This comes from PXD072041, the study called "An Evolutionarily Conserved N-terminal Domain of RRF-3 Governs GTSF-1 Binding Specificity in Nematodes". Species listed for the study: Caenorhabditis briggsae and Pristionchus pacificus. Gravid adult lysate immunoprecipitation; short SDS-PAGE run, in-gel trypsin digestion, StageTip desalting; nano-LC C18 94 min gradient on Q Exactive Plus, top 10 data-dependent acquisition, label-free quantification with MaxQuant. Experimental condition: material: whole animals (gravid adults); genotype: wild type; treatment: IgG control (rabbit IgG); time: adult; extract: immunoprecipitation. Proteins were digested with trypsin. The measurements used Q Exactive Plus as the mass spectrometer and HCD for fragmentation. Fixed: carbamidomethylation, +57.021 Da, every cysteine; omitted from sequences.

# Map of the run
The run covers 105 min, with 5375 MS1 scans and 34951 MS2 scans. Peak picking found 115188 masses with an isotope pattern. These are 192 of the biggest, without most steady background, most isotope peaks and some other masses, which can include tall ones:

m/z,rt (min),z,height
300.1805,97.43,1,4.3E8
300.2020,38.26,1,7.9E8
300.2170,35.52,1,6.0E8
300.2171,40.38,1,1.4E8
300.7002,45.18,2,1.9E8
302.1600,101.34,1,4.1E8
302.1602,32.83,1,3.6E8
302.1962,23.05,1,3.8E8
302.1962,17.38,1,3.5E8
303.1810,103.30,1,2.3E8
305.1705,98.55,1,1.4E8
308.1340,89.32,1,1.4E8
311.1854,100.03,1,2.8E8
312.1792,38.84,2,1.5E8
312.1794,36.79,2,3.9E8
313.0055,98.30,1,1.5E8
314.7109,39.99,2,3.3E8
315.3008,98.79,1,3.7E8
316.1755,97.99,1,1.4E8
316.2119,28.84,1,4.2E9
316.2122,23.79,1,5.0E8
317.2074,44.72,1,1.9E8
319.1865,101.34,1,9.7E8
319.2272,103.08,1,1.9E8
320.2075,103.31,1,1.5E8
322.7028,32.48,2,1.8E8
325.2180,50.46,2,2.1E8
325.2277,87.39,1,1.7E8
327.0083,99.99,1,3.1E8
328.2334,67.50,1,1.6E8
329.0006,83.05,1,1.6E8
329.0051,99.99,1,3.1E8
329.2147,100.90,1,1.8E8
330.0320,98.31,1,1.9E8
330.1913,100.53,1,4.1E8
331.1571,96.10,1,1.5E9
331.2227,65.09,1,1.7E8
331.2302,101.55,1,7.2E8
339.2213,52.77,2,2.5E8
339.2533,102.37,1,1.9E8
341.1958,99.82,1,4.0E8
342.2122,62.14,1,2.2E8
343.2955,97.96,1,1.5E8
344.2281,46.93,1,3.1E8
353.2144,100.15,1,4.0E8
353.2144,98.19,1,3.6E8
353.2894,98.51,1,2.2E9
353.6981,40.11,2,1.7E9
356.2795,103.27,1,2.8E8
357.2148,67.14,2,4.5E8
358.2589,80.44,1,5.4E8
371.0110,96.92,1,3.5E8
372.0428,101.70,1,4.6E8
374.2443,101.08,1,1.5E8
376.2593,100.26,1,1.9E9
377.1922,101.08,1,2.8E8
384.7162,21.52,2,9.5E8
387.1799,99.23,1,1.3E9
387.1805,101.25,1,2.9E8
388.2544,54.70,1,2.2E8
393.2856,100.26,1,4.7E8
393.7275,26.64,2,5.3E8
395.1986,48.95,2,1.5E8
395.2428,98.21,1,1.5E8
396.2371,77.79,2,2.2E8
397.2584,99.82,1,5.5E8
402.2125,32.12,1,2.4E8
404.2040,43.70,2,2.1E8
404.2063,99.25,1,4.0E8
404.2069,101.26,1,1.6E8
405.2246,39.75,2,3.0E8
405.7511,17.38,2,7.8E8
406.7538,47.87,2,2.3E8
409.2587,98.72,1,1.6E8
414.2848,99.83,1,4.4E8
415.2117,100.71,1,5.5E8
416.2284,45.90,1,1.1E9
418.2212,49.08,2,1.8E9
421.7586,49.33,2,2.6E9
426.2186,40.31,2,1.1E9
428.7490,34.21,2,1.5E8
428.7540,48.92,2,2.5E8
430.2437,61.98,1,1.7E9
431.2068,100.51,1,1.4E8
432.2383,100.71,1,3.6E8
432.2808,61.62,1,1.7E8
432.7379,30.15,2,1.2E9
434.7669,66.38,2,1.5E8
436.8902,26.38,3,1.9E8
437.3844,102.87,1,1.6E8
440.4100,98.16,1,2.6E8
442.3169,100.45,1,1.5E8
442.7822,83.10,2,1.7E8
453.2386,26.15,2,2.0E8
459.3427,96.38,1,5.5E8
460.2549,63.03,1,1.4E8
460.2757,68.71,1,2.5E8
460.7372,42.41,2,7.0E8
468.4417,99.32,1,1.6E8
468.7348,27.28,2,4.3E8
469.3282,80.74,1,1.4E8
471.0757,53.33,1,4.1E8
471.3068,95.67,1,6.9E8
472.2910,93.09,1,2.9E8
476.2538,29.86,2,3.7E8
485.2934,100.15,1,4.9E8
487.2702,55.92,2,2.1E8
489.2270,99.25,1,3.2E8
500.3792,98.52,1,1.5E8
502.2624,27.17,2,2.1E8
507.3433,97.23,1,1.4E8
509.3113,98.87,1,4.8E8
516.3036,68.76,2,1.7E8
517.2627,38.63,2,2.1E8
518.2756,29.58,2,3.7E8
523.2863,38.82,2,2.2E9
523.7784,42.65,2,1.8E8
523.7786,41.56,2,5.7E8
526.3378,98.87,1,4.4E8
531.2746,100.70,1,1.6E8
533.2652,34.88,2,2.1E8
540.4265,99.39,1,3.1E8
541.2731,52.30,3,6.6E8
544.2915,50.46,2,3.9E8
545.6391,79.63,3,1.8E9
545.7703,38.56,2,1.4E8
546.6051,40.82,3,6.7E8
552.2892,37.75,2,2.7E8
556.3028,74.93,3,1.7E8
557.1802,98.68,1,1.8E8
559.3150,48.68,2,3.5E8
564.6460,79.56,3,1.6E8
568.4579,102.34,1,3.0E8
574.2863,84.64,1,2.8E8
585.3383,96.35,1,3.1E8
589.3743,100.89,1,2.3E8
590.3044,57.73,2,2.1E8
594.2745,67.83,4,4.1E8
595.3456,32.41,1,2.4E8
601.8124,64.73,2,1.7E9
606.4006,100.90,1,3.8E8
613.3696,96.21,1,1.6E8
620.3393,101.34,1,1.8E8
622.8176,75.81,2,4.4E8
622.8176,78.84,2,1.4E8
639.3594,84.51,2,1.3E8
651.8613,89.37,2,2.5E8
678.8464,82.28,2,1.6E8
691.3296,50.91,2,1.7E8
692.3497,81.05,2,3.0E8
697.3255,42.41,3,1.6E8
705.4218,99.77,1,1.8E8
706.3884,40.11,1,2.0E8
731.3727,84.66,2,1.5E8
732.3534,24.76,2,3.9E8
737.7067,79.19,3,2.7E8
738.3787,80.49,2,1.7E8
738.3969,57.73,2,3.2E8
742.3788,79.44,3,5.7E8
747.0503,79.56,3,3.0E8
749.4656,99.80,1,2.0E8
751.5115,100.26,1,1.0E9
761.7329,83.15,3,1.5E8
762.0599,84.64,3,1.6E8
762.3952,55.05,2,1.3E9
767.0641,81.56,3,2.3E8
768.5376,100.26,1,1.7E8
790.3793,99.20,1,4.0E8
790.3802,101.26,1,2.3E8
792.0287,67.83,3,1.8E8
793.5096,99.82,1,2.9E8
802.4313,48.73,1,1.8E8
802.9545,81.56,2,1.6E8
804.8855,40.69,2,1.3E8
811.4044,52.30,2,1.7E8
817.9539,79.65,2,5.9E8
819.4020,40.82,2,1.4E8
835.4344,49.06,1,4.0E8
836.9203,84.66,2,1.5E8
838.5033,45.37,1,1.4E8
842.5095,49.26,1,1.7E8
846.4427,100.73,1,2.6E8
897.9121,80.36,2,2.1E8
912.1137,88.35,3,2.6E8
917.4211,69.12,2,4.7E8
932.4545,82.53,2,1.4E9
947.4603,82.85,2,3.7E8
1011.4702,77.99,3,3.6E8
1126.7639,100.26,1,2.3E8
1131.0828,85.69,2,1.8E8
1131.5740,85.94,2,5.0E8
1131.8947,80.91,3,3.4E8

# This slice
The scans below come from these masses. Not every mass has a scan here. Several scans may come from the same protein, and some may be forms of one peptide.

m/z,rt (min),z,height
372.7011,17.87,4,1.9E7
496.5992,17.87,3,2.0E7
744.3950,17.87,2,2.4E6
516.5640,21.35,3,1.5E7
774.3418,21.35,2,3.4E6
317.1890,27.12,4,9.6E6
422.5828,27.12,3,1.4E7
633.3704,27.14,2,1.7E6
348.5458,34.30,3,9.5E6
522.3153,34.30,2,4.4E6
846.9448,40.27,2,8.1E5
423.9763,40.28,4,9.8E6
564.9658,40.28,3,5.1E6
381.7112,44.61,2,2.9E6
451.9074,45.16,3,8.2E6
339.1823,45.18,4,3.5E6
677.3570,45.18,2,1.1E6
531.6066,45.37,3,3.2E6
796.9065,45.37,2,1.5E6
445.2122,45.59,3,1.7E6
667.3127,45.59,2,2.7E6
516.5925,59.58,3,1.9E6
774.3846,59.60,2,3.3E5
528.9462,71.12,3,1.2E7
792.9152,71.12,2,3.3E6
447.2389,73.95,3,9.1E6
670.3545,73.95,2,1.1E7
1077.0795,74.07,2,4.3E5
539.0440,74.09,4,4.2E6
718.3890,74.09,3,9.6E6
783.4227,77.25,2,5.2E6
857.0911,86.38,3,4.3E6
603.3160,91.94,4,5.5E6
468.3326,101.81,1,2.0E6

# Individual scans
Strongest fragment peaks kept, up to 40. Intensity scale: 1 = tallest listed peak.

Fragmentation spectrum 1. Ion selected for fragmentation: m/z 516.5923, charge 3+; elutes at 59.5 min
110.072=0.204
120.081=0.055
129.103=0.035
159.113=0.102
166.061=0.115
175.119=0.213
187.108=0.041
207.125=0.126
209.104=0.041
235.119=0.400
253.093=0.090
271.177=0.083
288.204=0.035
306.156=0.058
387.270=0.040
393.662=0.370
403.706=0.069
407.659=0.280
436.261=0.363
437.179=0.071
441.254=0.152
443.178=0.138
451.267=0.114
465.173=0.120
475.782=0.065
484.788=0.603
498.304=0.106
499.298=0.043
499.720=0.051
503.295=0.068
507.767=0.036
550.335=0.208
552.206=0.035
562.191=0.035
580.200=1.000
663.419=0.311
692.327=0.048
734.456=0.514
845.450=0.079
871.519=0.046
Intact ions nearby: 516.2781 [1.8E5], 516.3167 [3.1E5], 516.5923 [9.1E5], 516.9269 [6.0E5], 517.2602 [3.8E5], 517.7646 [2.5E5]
Possible peptides: {"[Gln->pyro-Glu]-QSEHDPHALVYIR": "99%"}
Source protein: a variant or close relative of Vit-6 (WBGene00278499, A0A2A6BXK3, Pristionchus pacificus)
Fragment assignments:
m/z 175.12: y1
m/z 288.20: y2
m/z 451.27: y3
m/z 550.34: y4
m/z 663.42: y5
m/z 734.46: y6
m/z 871.52: y7
m/z 436.26: y7++
m/z 484.79: y8++
m/z 465.17: b4
m/z 580.20: b5
m/z 407.66: b7++
m/z 443.18: b8++
m/z 499.72: b9++
m/z 271.18: y2-NH3
m/z 562.19: b5-H2O
m/z 437.18: a4
m/z 552.21: a5
m/z 207.13: internal PH-CO
m/z 209.10: internal HA
m/z 235.12: internal PH
m/z 253.09: internal HD
m/z 306.16: internal PHA
m/z 110.07: immonium H

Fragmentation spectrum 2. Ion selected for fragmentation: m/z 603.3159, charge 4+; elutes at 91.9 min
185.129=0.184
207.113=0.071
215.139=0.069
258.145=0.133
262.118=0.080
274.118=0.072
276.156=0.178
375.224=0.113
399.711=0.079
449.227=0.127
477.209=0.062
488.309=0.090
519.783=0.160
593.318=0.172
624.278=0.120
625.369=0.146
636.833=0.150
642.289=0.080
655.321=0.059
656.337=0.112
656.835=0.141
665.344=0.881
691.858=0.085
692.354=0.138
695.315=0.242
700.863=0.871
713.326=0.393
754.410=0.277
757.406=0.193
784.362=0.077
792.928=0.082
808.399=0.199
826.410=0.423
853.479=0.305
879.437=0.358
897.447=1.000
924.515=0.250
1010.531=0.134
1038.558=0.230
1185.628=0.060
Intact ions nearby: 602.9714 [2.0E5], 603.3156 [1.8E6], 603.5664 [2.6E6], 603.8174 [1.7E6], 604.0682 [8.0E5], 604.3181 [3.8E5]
Possible peptides: {"EIFHDALALAGSFNAVEHLVEK": "99%"}
Source protein: a variant or close relative of Vit-6 (WBGene00278499, A0A2A6BXK3, Pristionchus pacificus)
Fragment assignments:
m/z 276.16: y2
m/z 375.22: y3
m/z 488.31: y4
m/z 625.37: y5
m/z 754.41: y6
m/z 853.48: y7
m/z 924.52: y8
m/z 1038.56: y9
m/z 519.78: y9++
m/z 1185.63: y10
m/z 593.32: y10++
m/z 636.83: y11++
m/z 665.34: y12++
m/z 700.86: y13++
m/z 757.41: y14++
m/z 792.93: y15++
m/z 642.29: b5
m/z 713.33: b6
m/z 826.41: b7
m/z 897.45: b8
m/z 449.23: b8++
m/z 1010.53: b9
m/z 258.15: y2-H2O
m/z 656.34: y12-H2O++
m/z 656.84: y12-NH3++
m/z 691.86: y13-H2O++
m/z 692.35: y13-NH3++
m/z 624.28: b5-H2O
m/z 695.32: b6-H2O
m/z 808.40: b7-H2O
m/z 879.44: b8-H2O
m/z 215.14: a2
m/z 185.13: internal AL
m/z 262.12: internal FN

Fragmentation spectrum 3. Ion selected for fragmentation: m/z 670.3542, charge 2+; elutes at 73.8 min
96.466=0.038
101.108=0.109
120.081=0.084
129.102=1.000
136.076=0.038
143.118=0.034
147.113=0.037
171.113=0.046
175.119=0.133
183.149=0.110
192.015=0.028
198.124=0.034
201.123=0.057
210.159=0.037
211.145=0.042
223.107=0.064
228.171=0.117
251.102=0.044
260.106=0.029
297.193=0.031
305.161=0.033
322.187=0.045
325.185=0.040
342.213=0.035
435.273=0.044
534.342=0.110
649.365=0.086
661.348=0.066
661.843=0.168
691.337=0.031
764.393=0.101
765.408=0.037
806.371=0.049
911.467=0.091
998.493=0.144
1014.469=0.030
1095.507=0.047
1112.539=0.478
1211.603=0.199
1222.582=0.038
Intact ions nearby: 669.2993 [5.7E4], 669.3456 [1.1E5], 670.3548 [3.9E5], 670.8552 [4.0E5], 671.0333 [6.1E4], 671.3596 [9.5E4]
Possible peptides: {"KVNSFDDVIFR": "99%"}
Source protein: a variant or close relative of Vit-6 (WBGene00278499, A0A2A6BXK3, Pristionchus pacificus)
Fragment assignments:
m/z 175.12: y1
m/z 322.19: y2
m/z 435.27: y3
m/z 534.34: y4
m/z 649.37: y5
m/z 325.19: y5++
m/z 764.39: y6
m/z 911.47: y7
m/z 998.49: y8
m/z 1112.54: y9
m/z 1211.60: y10
m/z 228.17: b2
m/z 342.21: b3
m/z 691.34: b6
m/z 806.37: b7
m/z 305.16: y2-NH3
m/z 1095.51: y9-NH3
m/z 210.16: b2-H2O
m/z 211.15: b2-NH3
m/z 101.11: a1
m/z 661.35: p-H2O++
m/z 661.84: p-NH3++
m/z 120.08: immonium F

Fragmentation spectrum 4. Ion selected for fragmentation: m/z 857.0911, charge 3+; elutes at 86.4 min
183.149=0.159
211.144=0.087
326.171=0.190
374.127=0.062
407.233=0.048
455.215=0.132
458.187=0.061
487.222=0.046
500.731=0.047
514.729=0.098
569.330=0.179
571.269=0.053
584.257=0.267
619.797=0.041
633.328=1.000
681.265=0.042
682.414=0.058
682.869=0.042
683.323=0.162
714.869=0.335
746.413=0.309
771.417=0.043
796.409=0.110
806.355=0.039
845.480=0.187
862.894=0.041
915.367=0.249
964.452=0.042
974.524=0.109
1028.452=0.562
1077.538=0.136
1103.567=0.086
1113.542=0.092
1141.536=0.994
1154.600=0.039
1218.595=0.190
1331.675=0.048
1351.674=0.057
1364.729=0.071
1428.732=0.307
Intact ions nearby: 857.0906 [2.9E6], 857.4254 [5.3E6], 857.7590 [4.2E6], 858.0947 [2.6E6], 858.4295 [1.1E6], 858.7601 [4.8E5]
Possible peptides: {"FRDM[Oxidation]DYALLPIDEEVIPEM[Oxidation]IK": "99%"}
Source protein: a variant or close relative of Vit-6 (WBGene00278499, A0A2A6BXK3, Pristionchus pacificus)
Fragment assignments:
m/z 407.23: y3
m/z 633.33: y5
m/z 746.41: y6
m/z 845.48: y7
m/z 974.52: y8
m/z 1103.57: y9
m/z 1218.60: y10
m/z 1331.68: y11
m/z 1428.73: y12
m/z 714.87: y12++
m/z 771.42: y13++
m/z 681.27: b5
m/z 915.37: b7
m/z 458.19: b7++
m/z 1028.45: b8
m/z 514.73: b8++
m/z 1141.54: b9
m/z 571.27: b9++
m/z 619.80: b10++
m/z 1351.67: b11
m/z 862.89: b14++
m/z 569.33: y5-CH4SO
m/z 682.41: y6-CH4SO
m/z 1154.60: y10-CH4SO
m/z 1364.73: y12-CH4SO
m/z 682.87: y12-CH4SO++
m/z 964.45: b8-CH4SO
m/z 1077.54: b9-CH4SO
m/z 1113.54: a9
m/z 183.15: internal LP-CO
m/z 211.14: internal LP
m/z 326.17: internal PID
m/z 455.22: internal PIDE
m/z 487.22: internal IPEM[Oxidation]
m/z 584.26: internal PIDEE
m/z 683.32: internal PIDEEV

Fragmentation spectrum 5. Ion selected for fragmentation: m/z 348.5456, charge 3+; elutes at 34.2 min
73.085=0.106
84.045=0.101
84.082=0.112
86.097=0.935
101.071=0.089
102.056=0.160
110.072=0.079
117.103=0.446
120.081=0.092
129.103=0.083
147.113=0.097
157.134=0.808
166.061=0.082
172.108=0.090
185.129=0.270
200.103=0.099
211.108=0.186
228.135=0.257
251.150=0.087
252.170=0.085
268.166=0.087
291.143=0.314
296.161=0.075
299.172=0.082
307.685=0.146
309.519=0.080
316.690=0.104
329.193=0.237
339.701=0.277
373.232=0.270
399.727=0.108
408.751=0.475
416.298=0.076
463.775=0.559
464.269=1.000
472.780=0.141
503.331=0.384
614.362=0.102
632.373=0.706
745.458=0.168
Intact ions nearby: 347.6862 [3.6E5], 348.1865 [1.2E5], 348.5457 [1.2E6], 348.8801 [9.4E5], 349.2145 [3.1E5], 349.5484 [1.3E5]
Possible peptides: {"VQAIESLRK": "99%"}
Source protein: a variant or close relative of Vit-6 (WBGene00278499, A0A2A6BXK3, Pristionchus pacificus)
Fragment assignments:
m/z 147.11: y1
m/z 416.30: y3
m/z 503.33: y4
m/z 252.17: y4++
m/z 632.37: y5
m/z 316.69: y5++
m/z 745.46: y6
m/z 373.23: y6++
m/z 408.75: y7++
m/z 472.78: y8++
m/z 228.14: b2
m/z 299.17: b3
m/z 129.10: y1-H2O
m/z 614.36: y5-H2O
m/z 307.69: y5-H2O++
m/z 463.78: y8-H2O++
m/z 464.27: y8-NH3++
m/z 211.11: b2-NH3
m/z 157.13: internal AI-CO
m/z 172.11: internal QA-CO
m/z 185.13: internal AI
m/z 200.10: internal QA
m/z 84.05: immonium E-H2O
m/z 84.08: immonium K-NH3
m/z 86.10: immonium L/I
m/z 101.07: immonium Q
m/z 102.06: immonium E

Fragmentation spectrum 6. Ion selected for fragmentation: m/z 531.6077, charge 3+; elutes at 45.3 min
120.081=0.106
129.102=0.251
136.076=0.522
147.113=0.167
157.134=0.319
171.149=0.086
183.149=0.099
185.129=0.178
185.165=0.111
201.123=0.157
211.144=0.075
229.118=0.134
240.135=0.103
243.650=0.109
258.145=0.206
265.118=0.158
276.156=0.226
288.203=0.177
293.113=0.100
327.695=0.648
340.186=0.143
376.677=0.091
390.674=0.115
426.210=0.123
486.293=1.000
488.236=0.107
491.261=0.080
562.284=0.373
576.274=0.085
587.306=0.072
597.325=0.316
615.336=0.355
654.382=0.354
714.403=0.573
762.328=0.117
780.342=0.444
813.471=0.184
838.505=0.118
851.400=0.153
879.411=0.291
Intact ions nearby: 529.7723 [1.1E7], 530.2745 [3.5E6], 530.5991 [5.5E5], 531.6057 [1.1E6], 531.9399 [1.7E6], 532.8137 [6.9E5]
Possible peptides: {"YEKETEVVEPIEK": "99%"}
Source protein: a variant or close relative of Vit-6 (WBGene00278499, A0A2A6BXK3, Pristionchus pacificus)
Fragment assignments:
m/z 147.11: y1
m/z 276.16: y2
m/z 486.29: y4
m/z 243.65: y4++
m/z 615.34: y5
m/z 714.40: y6
m/z 813.47: y7
m/z 293.11: b2
m/z 780.34: b6
m/z 390.67: b6++
m/z 879.41: b7
m/z 129.10: y1-H2O
m/z 258.15: y2-H2O
m/z 597.33: y5-H2O
m/z 762.33: b6-H2O
m/z 265.12: a2
m/z 183.15: internal PI-CO
m/z 201.12: internal EV-CO
m/z 211.14: internal PI
m/z 229.12: internal EV
m/z 340.19: internal EPI
m/z 488.24: internal EKET
m/z 136.08: immonium Y

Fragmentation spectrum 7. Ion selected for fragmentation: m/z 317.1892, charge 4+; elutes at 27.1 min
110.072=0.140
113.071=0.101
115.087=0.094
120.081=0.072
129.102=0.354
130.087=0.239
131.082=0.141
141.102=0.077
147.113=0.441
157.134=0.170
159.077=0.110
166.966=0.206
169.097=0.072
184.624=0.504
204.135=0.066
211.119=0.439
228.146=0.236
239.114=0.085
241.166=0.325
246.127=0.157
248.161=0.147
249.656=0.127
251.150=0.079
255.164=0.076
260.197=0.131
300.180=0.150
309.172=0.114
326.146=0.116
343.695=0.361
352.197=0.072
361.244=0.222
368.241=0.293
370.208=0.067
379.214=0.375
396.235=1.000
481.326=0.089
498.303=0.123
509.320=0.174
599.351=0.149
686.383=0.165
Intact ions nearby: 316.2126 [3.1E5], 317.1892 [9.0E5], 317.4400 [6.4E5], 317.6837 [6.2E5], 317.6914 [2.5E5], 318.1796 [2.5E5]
Possible peptides: {"ARPALASTHITK": "99%"}
Source protein: a variant or close relative of Vit-6 (WBGene00278499, A0A2A6BXK3, Pristionchus pacificus)
Fragment assignments:
m/z 147.11: y1
m/z 248.16: y2
m/z 361.24: y3
m/z 498.30: y4
m/z 249.66: y4++
m/z 599.35: y5
m/z 300.18: y5++
m/z 686.38: y6
m/z 343.70: y6++
m/z 379.21: y7++
m/z 228.15: b2
m/z 396.24: b4
m/z 509.32: b5
m/z 255.16: b5++
m/z 129.10: y1-H2O
m/z 130.09: y1-NH3
m/z 370.21: y7-H2O++
m/z 211.12: b2-NH3
m/z 368.24: a4
m/z 481.33: a5
m/z 131.08: internal AS-CO
m/z 141.10: internal PA-CO
m/z 159.08: internal AS
m/z 169.10: internal PA
m/z 239.11: internal TH
m/z 251.15: internal HI
m/z 326.15: internal STH
m/z 352.20: internal THI
m/z 110.07: immonium H

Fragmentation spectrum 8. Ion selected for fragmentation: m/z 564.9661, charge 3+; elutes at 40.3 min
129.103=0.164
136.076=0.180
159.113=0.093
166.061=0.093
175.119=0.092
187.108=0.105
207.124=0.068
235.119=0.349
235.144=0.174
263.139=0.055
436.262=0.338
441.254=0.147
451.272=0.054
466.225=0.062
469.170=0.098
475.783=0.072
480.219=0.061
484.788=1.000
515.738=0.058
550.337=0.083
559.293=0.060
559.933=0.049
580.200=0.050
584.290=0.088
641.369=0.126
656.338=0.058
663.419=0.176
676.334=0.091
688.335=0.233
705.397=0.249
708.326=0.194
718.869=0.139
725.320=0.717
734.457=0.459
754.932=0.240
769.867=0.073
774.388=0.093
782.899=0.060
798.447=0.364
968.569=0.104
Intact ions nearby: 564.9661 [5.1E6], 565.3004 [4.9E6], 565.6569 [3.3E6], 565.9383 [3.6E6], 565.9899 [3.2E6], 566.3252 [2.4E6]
Against scan 1, this peptide measures about 145.12 Da heavier. Recurring here: scan 1's y1, y4, y5, y6, y7++ and y8++. Moved by the same mass, divided by the ion's charge: that scan's b5 to 725.32 (b6 here), b7++ to 480.22 (b8++ here), b8++ to 515.74 (b9++ here).
Possible peptides: {"KQSEHDPHALVYIR": "99%"}
Source protein: a variant or close relative of Vit-6 (WBGene00278499, A0A2A6BXK3, Pristionchus pacificus)
Fragment assignments:
m/z 175.12: y1
m/z 550.34: y4
m/z 663.42: y5
m/z 734.46: y6
m/z 436.26: y7++
m/z 968.57: y8
m/z 484.79: y8++
m/z 718.87: y12++
m/z 782.90: y13++
m/z 725.32: b6
m/z 480.22: b8++
m/z 515.74: b9++
m/z 774.39: y13-NH3++
m/z 559.29: p-NH3+++
m/z 207.12: internal PH-CO
m/z 235.12: internal PH
m/z 235.14: internal VY-CO
m/z 263.14: internal VY
m/z 469.17: internal SEHD
m/z 136.08: immonium Y

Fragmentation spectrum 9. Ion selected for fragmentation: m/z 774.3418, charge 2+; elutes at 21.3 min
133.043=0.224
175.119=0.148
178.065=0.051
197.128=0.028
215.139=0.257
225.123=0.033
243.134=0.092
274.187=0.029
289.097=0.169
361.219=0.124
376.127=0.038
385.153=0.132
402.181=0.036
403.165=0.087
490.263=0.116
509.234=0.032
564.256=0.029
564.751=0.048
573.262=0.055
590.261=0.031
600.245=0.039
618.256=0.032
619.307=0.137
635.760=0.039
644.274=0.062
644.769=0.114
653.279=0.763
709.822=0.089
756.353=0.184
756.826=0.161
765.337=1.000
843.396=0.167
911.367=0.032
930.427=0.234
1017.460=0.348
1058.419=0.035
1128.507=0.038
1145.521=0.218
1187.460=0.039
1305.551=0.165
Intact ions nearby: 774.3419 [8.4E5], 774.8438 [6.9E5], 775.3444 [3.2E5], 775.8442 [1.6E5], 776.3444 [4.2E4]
Possible peptides: {"EICQSSSHEESVR": "99%"}
Source protein: a variant or close relative of Vit-6 (WBGene00278499, A0A2A6BXK3, Pristionchus pacificus)
Fragment assignments:
m/z 175.12: y1
m/z 274.19: y2
m/z 361.22: y3
m/z 490.26: y4
m/z 619.31: y5
m/z 843.40: y7
m/z 930.43: y8
m/z 1017.46: y9
m/z 509.23: y9++
m/z 1145.52: y10
m/z 573.26: y10++
m/z 1305.55: y11
m/z 653.28: y11++
m/z 709.82: y12++
m/z 243.13: b2
m/z 403.17: b3
m/z 618.26: b5
m/z 1058.42: b9
m/z 1187.46: b10
m/z 564.26: y10-H2O++
m/z 564.75: y10-NH3++
m/z 644.27: y11-H2O++
m/z 644.77: y11-NH3++
m/z 225.12: b2-H2O
m/z 385.15: b3-H2O
m/z 600.25: b5-H2O
m/z 911.37: b8-H2O
m/z 215.14: a2
m/z 590.26: a5
m/z 765.34: p-H2O++
m/z 289.10: internal CQ
m/z 376.13: internal CQS
m/z 402.18: internal ICQ
m/z 133.04: immonium C(cam)

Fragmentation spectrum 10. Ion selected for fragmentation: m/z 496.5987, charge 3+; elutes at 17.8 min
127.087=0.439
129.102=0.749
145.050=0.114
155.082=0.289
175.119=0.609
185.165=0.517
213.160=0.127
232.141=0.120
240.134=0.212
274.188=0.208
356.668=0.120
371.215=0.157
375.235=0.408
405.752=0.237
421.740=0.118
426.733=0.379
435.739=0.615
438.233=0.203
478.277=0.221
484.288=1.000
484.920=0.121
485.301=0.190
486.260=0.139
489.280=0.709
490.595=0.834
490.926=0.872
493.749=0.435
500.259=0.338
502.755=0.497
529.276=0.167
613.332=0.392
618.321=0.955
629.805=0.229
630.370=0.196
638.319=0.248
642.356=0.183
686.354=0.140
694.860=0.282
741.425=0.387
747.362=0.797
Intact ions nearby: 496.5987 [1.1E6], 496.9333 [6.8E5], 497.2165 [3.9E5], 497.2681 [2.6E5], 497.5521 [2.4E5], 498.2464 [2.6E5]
Possible peptides: {"VIRDEKEENTVR": "99%"}
Source protein: a variant or close relative of Vit-6 (WBGene00278499, A0A2A6BXK3, Pristionchus pacificus)
Fragment assignments:
m/z 175.12: y1
m/z 274.19: y2
m/z 375.24: y3
m/z 489.28: y4
m/z 618.32: y5
m/z 747.36: y6
m/z 438.23: y7++
m/z 502.76: y8++
m/z 638.32: y10++
m/z 694.86: y11++
m/z 213.16: b2
m/z 484.29: b4
m/z 613.33: b5
m/z 741.43: b6
m/z 371.22: b6++
m/z 435.74: b7++
m/z 500.26: b8++
m/z 493.75: y8-H2O++
m/z 629.81: y10-NH3++
m/z 686.35: y11-NH3++
m/z 426.73: b7-H2O++
m/z 185.17: a2
m/z 490.60: p-H2O+++
m/z 490.93: p-NH3+++
m/z 529.28: internal RDEK

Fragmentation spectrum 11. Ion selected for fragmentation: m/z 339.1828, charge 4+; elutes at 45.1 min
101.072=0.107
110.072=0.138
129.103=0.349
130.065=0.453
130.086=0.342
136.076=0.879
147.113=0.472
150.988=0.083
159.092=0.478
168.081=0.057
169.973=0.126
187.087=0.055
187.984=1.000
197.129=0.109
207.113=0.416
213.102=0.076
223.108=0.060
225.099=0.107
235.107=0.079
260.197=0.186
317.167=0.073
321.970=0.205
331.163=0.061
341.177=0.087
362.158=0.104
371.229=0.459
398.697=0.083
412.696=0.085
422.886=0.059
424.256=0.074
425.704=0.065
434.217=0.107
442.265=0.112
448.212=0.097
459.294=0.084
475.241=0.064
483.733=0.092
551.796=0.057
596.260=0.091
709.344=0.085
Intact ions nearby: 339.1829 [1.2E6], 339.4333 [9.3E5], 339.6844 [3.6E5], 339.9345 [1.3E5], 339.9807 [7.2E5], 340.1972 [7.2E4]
Possible peptides: {"AYSHHLWAQIK": "99%"}
Source protein: a variant or close relative of Vit-6 (WBGene00278499, A0A2A6BXK3, Pristionchus pacificus)
Fragment assignments:
m/z 147.11: y1
m/z 260.20: y2
m/z 459.29: y4
m/z 235.11: b2
m/z 596.26: b5
m/z 709.34: b6
m/z 448.21: b7++
m/z 483.73: b8++
m/z 129.10: y1-H2O
m/z 130.09: y1-NH3
m/z 371.23: y3-NH3
m/z 442.27: y4-NH3
m/z 551.80: y9-NH3++
m/z 207.11: a2
m/z 225.10: internal SH
m/z 362.16: internal SHH
m/z 475.24: internal SHHL
m/z 101.07: immonium Q
m/z 110.07: immonium H
m/z 136.08: immonium Y
m/z 159.09: immonium W

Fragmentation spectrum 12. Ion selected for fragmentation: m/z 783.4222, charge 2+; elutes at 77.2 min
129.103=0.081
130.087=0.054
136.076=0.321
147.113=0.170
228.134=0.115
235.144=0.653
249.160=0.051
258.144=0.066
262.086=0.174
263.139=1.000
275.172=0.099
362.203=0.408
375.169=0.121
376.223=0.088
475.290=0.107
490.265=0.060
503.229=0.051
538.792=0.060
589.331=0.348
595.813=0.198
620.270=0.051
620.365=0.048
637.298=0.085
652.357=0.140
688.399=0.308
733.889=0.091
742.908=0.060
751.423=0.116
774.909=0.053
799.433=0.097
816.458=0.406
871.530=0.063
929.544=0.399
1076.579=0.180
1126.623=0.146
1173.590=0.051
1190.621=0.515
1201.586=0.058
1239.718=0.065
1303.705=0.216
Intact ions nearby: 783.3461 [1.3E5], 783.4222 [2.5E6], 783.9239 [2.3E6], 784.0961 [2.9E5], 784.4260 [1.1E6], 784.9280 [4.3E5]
Possible peptides: {"VYINM[Oxidation]LQVNLSQK": "99%"}
Source protein: a variant or close relative of Vit-6 (WBGene00278499, A0A2A6BXK3, Pristionchus pacificus)
Fragment assignments:
m/z 147.11: y1
m/z 275.17: y2
m/z 362.20: y3
m/z 475.29: y4
m/z 589.33: y5
m/z 688.40: y6
m/z 816.46: y7
m/z 929.54: y8
m/z 1076.58: y9
m/z 538.79: y9++
m/z 1190.62: y10
m/z 595.81: y10++
m/z 1303.71: y11
m/z 652.36: y11++
m/z 733.89: y12++
m/z 263.14: b2
m/z 376.22: b3
m/z 490.27: b4
m/z 637.30: b5
m/z 129.10: y1-H2O
m/z 130.09: y1-NH3
m/z 258.14: y2-NH3
m/z 799.43: y7-NH3
m/z 1126.62: y10-CH4SO
m/z 1173.59: y10-NH3
m/z 620.27: b5-NH3
m/z 235.14: a2
m/z 751.42: p-CH4SO++
m/z 774.91: p-NH3++
m/z 228.13: internal IN
m/z 262.09: internal NM[Oxidation]
m/z 375.17: internal INM[Oxidation]
m/z 503.23: internal NM[Oxidation]LQ
m/z 136.08: immonium Y

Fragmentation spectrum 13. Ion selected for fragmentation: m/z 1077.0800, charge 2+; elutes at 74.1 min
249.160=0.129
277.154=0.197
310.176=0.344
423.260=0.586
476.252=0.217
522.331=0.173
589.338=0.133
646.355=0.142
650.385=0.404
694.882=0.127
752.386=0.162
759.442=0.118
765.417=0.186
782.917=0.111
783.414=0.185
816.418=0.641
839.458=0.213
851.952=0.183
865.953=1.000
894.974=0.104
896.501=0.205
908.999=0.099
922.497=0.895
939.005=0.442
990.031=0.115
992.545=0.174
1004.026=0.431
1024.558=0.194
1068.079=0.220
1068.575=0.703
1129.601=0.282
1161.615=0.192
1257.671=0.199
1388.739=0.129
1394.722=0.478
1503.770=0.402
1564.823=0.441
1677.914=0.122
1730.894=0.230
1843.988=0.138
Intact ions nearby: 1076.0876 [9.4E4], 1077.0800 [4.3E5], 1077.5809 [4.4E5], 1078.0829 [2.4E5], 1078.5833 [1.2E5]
Possible peptides: {"YLAQIGIHQHNIDQVLYK": "99%"}
Source protein: a variant or close relative of Vit-6 (WBGene00278499, A0A2A6BXK3, Pristionchus pacificus)
Fragment assignments:
m/z 310.18: y2
m/z 423.26: y3
m/z 522.33: y4
m/z 650.39: y5
m/z 765.42: y6
m/z 992.55: y8
m/z 1129.60: y9
m/z 1257.67: y10
m/z 1394.72: y11
m/z 1564.82: y13
m/z 782.92: y13++
m/z 1677.91: y14
m/z 839.46: y14++
m/z 939.01: y16++
m/z 277.15: b2
m/z 476.25: b4
m/z 589.34: b5
m/z 646.36: b6
m/z 759.44: b7
m/z 896.50: b8
m/z 1024.56: b9
m/z 1161.62: b10
m/z 1388.74: b12
m/z 694.88: b12++
m/z 1503.77: b13
m/z 752.39: b13++
m/z 816.42: b14++
m/z 1730.89: b15
m/z 865.95: b15++
m/z 1843.99: b16
m/z 922.50: b16++
m/z 1004.03: b17++
m/z 894.97: y15-NH3++
m/z 249.16: a2
m/z 1068.08: p-H2O++
m/z 1068.58: p-NH3++
m/z 783.41: y13++ iso1

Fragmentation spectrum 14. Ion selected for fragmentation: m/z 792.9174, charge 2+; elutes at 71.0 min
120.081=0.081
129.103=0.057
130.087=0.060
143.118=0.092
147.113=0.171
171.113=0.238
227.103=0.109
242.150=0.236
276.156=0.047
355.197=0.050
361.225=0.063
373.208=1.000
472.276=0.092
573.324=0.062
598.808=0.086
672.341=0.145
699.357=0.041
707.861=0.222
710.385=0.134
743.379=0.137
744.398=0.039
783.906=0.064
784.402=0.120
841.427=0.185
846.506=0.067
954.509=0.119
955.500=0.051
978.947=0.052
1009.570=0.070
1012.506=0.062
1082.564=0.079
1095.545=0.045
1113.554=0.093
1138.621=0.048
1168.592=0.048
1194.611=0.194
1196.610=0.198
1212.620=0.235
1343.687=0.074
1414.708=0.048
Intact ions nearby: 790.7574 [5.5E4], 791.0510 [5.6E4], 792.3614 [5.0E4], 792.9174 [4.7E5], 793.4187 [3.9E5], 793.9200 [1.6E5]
Possible peptides: {"VAAFNQIMHTVPEK": "99%"}
Source protein: a variant or close relative of Vit-6 (WBGene00278499, A0A2A6BXK3, Pristionchus pacificus)
Fragment assignments:
m/z 147.11: y1
m/z 276.16: y2
m/z 373.21: y3
m/z 472.28: y4
m/z 573.32: y5
m/z 710.39: y6
m/z 841.43: y7
m/z 954.51: y8
m/z 1082.56: y9
m/z 1196.61: y10
m/z 598.81: y10++
m/z 1343.69: y11
m/z 672.34: y11++
m/z 1414.71: y12
m/z 707.86: y12++
m/z 743.38: y13++
m/z 171.11: b2
m/z 242.15: b3
m/z 744.40: b7
m/z 1012.51: b9
m/z 1113.55: b10
m/z 1212.62: b11
m/z 129.10: y1-H2O
m/z 130.09: y1-NH3
m/z 355.20: y3-H2O
m/z 1095.55: b10-H2O
m/z 1194.61: b11-H2O
m/z 143.12: a2
m/z 783.91: p-H2O++
m/z 784.40: p-NH3++
m/z 227.10: internal PE
m/z 120.08: immonium F

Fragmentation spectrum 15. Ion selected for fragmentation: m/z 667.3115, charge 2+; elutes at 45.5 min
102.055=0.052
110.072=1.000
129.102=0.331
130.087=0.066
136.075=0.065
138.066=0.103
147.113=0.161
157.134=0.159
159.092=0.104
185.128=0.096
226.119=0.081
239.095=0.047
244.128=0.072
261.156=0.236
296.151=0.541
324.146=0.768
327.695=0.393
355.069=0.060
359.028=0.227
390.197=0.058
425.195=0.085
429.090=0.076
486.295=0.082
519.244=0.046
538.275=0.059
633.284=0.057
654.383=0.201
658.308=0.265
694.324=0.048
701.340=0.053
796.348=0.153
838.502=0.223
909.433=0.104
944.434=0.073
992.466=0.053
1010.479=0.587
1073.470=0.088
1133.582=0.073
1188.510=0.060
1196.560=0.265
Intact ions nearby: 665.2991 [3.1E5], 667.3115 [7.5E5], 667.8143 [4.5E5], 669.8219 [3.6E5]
Possible peptides: {"HWTIYNEENK": "99%"}
Source protein: a variant or close relative of Vit-6 (WBGene00278499, A0A2A6BXK3, Pristionchus pacificus)
Fragment assignments:
m/z 147.11: y1
m/z 261.16: y2
m/z 390.20: y3
m/z 519.24: y4
m/z 633.28: y5
m/z 796.35: y6
m/z 909.43: y7
m/z 1010.48: y8
m/z 1196.56: y9
m/z 324.15: b2
m/z 425.20: b3
m/z 538.28: b4
m/z 701.34: b5
m/z 944.43: b7
m/z 1073.47: b8
m/z 129.10: y1-H2O
m/z 130.09: y1-NH3
m/z 244.13: y2-NH3
m/z 992.47: y8-H2O
m/z 296.15: a2
m/z 658.31: p-H2O++
m/z 102.06: immonium E
m/z 110.07: immonium H
m/z 136.08: immonium Y
m/z 159.09: immonium W

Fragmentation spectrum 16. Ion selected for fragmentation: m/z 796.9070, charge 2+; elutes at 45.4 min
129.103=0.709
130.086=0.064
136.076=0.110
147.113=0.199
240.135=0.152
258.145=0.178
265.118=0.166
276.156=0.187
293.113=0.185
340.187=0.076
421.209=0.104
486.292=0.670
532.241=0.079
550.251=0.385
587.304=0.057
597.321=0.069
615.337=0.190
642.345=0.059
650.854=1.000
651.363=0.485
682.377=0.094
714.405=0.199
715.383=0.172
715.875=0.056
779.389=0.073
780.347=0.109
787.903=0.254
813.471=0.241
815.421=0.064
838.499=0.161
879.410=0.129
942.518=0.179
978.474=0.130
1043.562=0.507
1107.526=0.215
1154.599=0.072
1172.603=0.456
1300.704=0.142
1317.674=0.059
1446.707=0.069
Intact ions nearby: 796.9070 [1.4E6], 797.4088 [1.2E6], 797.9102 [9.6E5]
The same neutral mass as scan 6, at another charge and at about the same time. The peaks in common include scan 6's b6, b7, y1, y2, y4, y5, y6 and y7.
Possible peptides: {"YEKETEVVEPIEK": "99%"}
Source protein: a variant or close relative of Vit-6 (WBGene00278499, A0A2A6BXK3, Pristionchus pacificus)
Fragment assignments:
m/z 147.11: y1
m/z 276.16: y2
m/z 486.29: y4
m/z 615.34: y5
m/z 714.41: y6
m/z 813.47: y7
m/z 942.52: y8
m/z 1043.56: y9
m/z 1172.60: y10
m/z 1300.70: y11
m/z 650.85: y11++
m/z 715.38: y12++
m/z 293.11: b2
m/z 421.21: b3
m/z 550.25: b4
m/z 780.35: b6
m/z 879.41: b7
m/z 978.47: b8
m/z 1107.53: b9
m/z 1317.67: b11
m/z 1446.71: b12
m/z 129.10: y1-H2O
m/z 130.09: y1-NH3
m/z 258.15: y2-H2O
m/z 597.32: y5-H2O
m/z 1154.60: y10-H2O
m/z 642.35: y11-NH3++
m/z 532.24: b4-H2O
m/z 265.12: a2
m/z 787.90: p-H2O++
m/z 340.19: internal EPI
m/z 136.08: immonium Y

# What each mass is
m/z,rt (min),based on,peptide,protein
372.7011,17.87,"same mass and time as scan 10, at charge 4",VIRDEKEENTVR,a variant or close relative of Vit-6 (A0A2A6BXK3)
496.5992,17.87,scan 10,VIRDEKEENTVR,a variant or close relative of Vit-6 (A0A2A6BXK3)
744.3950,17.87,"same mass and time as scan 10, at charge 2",VIRDEKEENTVR,a variant or close relative of Vit-6 (A0A2A6BXK3)
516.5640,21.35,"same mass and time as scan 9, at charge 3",EICQSSSHEESVR,a variant or close relative of Vit-6 (A0A2A6BXK3)
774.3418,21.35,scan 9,EICQSSSHEESVR,a variant or close relative of Vit-6 (A0A2A6BXK3)
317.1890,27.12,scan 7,ARPALASTHITK,a variant or close relative of Vit-6 (A0A2A6BXK3)
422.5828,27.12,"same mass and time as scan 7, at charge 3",ARPALASTHITK,a variant or close relative of Vit-6 (A0A2A6BXK3)
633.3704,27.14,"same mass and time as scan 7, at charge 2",ARPALASTHITK,a variant or close relative of Vit-6 (A0A2A6BXK3)
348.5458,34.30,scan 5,VQAIESLRK,a variant or close relative of Vit-6 (A0A2A6BXK3)
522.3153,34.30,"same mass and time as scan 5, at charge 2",VQAIESLRK,a variant or close relative of Vit-6 (A0A2A6BXK3)
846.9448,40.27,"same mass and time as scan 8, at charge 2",KQSEHDPHALVYIR,a variant or close relative of Vit-6 (A0A2A6BXK3)
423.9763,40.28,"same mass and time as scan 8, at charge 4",KQSEHDPHALVYIR,a variant or close relative of Vit-6 (A0A2A6BXK3)
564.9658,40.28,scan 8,KQSEHDPHALVYIR,a variant or close relative of Vit-6 (A0A2A6BXK3)
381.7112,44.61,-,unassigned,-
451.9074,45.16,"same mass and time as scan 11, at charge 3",AYSHHLWAQIK,a variant or close relative of Vit-6 (A0A2A6BXK3)
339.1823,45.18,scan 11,AYSHHLWAQIK,a variant or close relative of Vit-6 (A0A2A6BXK3)
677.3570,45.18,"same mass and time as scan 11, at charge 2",AYSHHLWAQIK,a variant or close relative of Vit-6 (A0A2A6BXK3)
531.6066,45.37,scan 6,YEKETEVVEPIEK,a variant or close relative of Vit-6 (A0A2A6BXK3)
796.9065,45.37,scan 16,YEKETEVVEPIEK,a variant or close relative of Vit-6 (A0A2A6BXK3)
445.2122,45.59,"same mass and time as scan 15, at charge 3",HWTIYNEENK,a variant or close relative of Vit-6 (A0A2A6BXK3)
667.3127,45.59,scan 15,HWTIYNEENK,a variant or close relative of Vit-6 (A0A2A6BXK3)
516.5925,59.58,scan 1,[Gln->pyro-Glu]-QSEHDPHALVYIR,a variant or close relative of Vit-6 (A0A2A6BXK3)
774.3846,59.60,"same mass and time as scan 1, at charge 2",[Gln->pyro-Glu]-QSEHDPHALVYIR,a variant or close relative of Vit-6 (A0A2A6BXK3)
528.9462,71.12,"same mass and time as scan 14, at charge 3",VAAFNQIMHTVPEK,a variant or close relative of Vit-6 (A0A2A6BXK3)
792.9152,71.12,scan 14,VAAFNQIMHTVPEK,a variant or close relative of Vit-6 (A0A2A6BXK3)
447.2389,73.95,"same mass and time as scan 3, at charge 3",KVNSFDDVIFR,a variant or close relative of Vit-6 (A0A2A6BXK3)
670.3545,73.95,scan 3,KVNSFDDVIFR,a variant or close relative of Vit-6 (A0A2A6BXK3)
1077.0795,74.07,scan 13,YLAQIGIHQHNIDQVLYK,a variant or close relative of Vit-6 (A0A2A6BXK3)
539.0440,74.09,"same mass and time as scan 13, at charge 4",YLAQIGIHQHNIDQVLYK,a variant or close relative of Vit-6 (A0A2A6BXK3)
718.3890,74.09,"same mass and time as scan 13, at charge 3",YLAQIGIHQHNIDQVLYK,a variant or close relative of Vit-6 (A0A2A6BXK3)
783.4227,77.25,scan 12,VYINM[Oxidation]LQVNLSQK,a variant or close relative of Vit-6 (A0A2A6BXK3)
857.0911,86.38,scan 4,FRDM[Oxidation]DYALLPIDEEVIPEM[Oxidation]IK,a variant or close relative of Vit-6 (A0A2A6BXK3)
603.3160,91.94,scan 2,EIFHDALALAGSFNAVEHLVEK,a variant or close relative of Vit-6 (A0A2A6BXK3)
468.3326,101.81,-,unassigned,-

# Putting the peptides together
- Scans 1, 2, 3, 4, 5, 6, 7, 8, 9, 10, 11, 12, 13, 14, 15 and 16: 15 peptides of Vit-6 (WBGene00278499, A0A2A6BXK3, Pristionchus pacificus) or of its close relatives.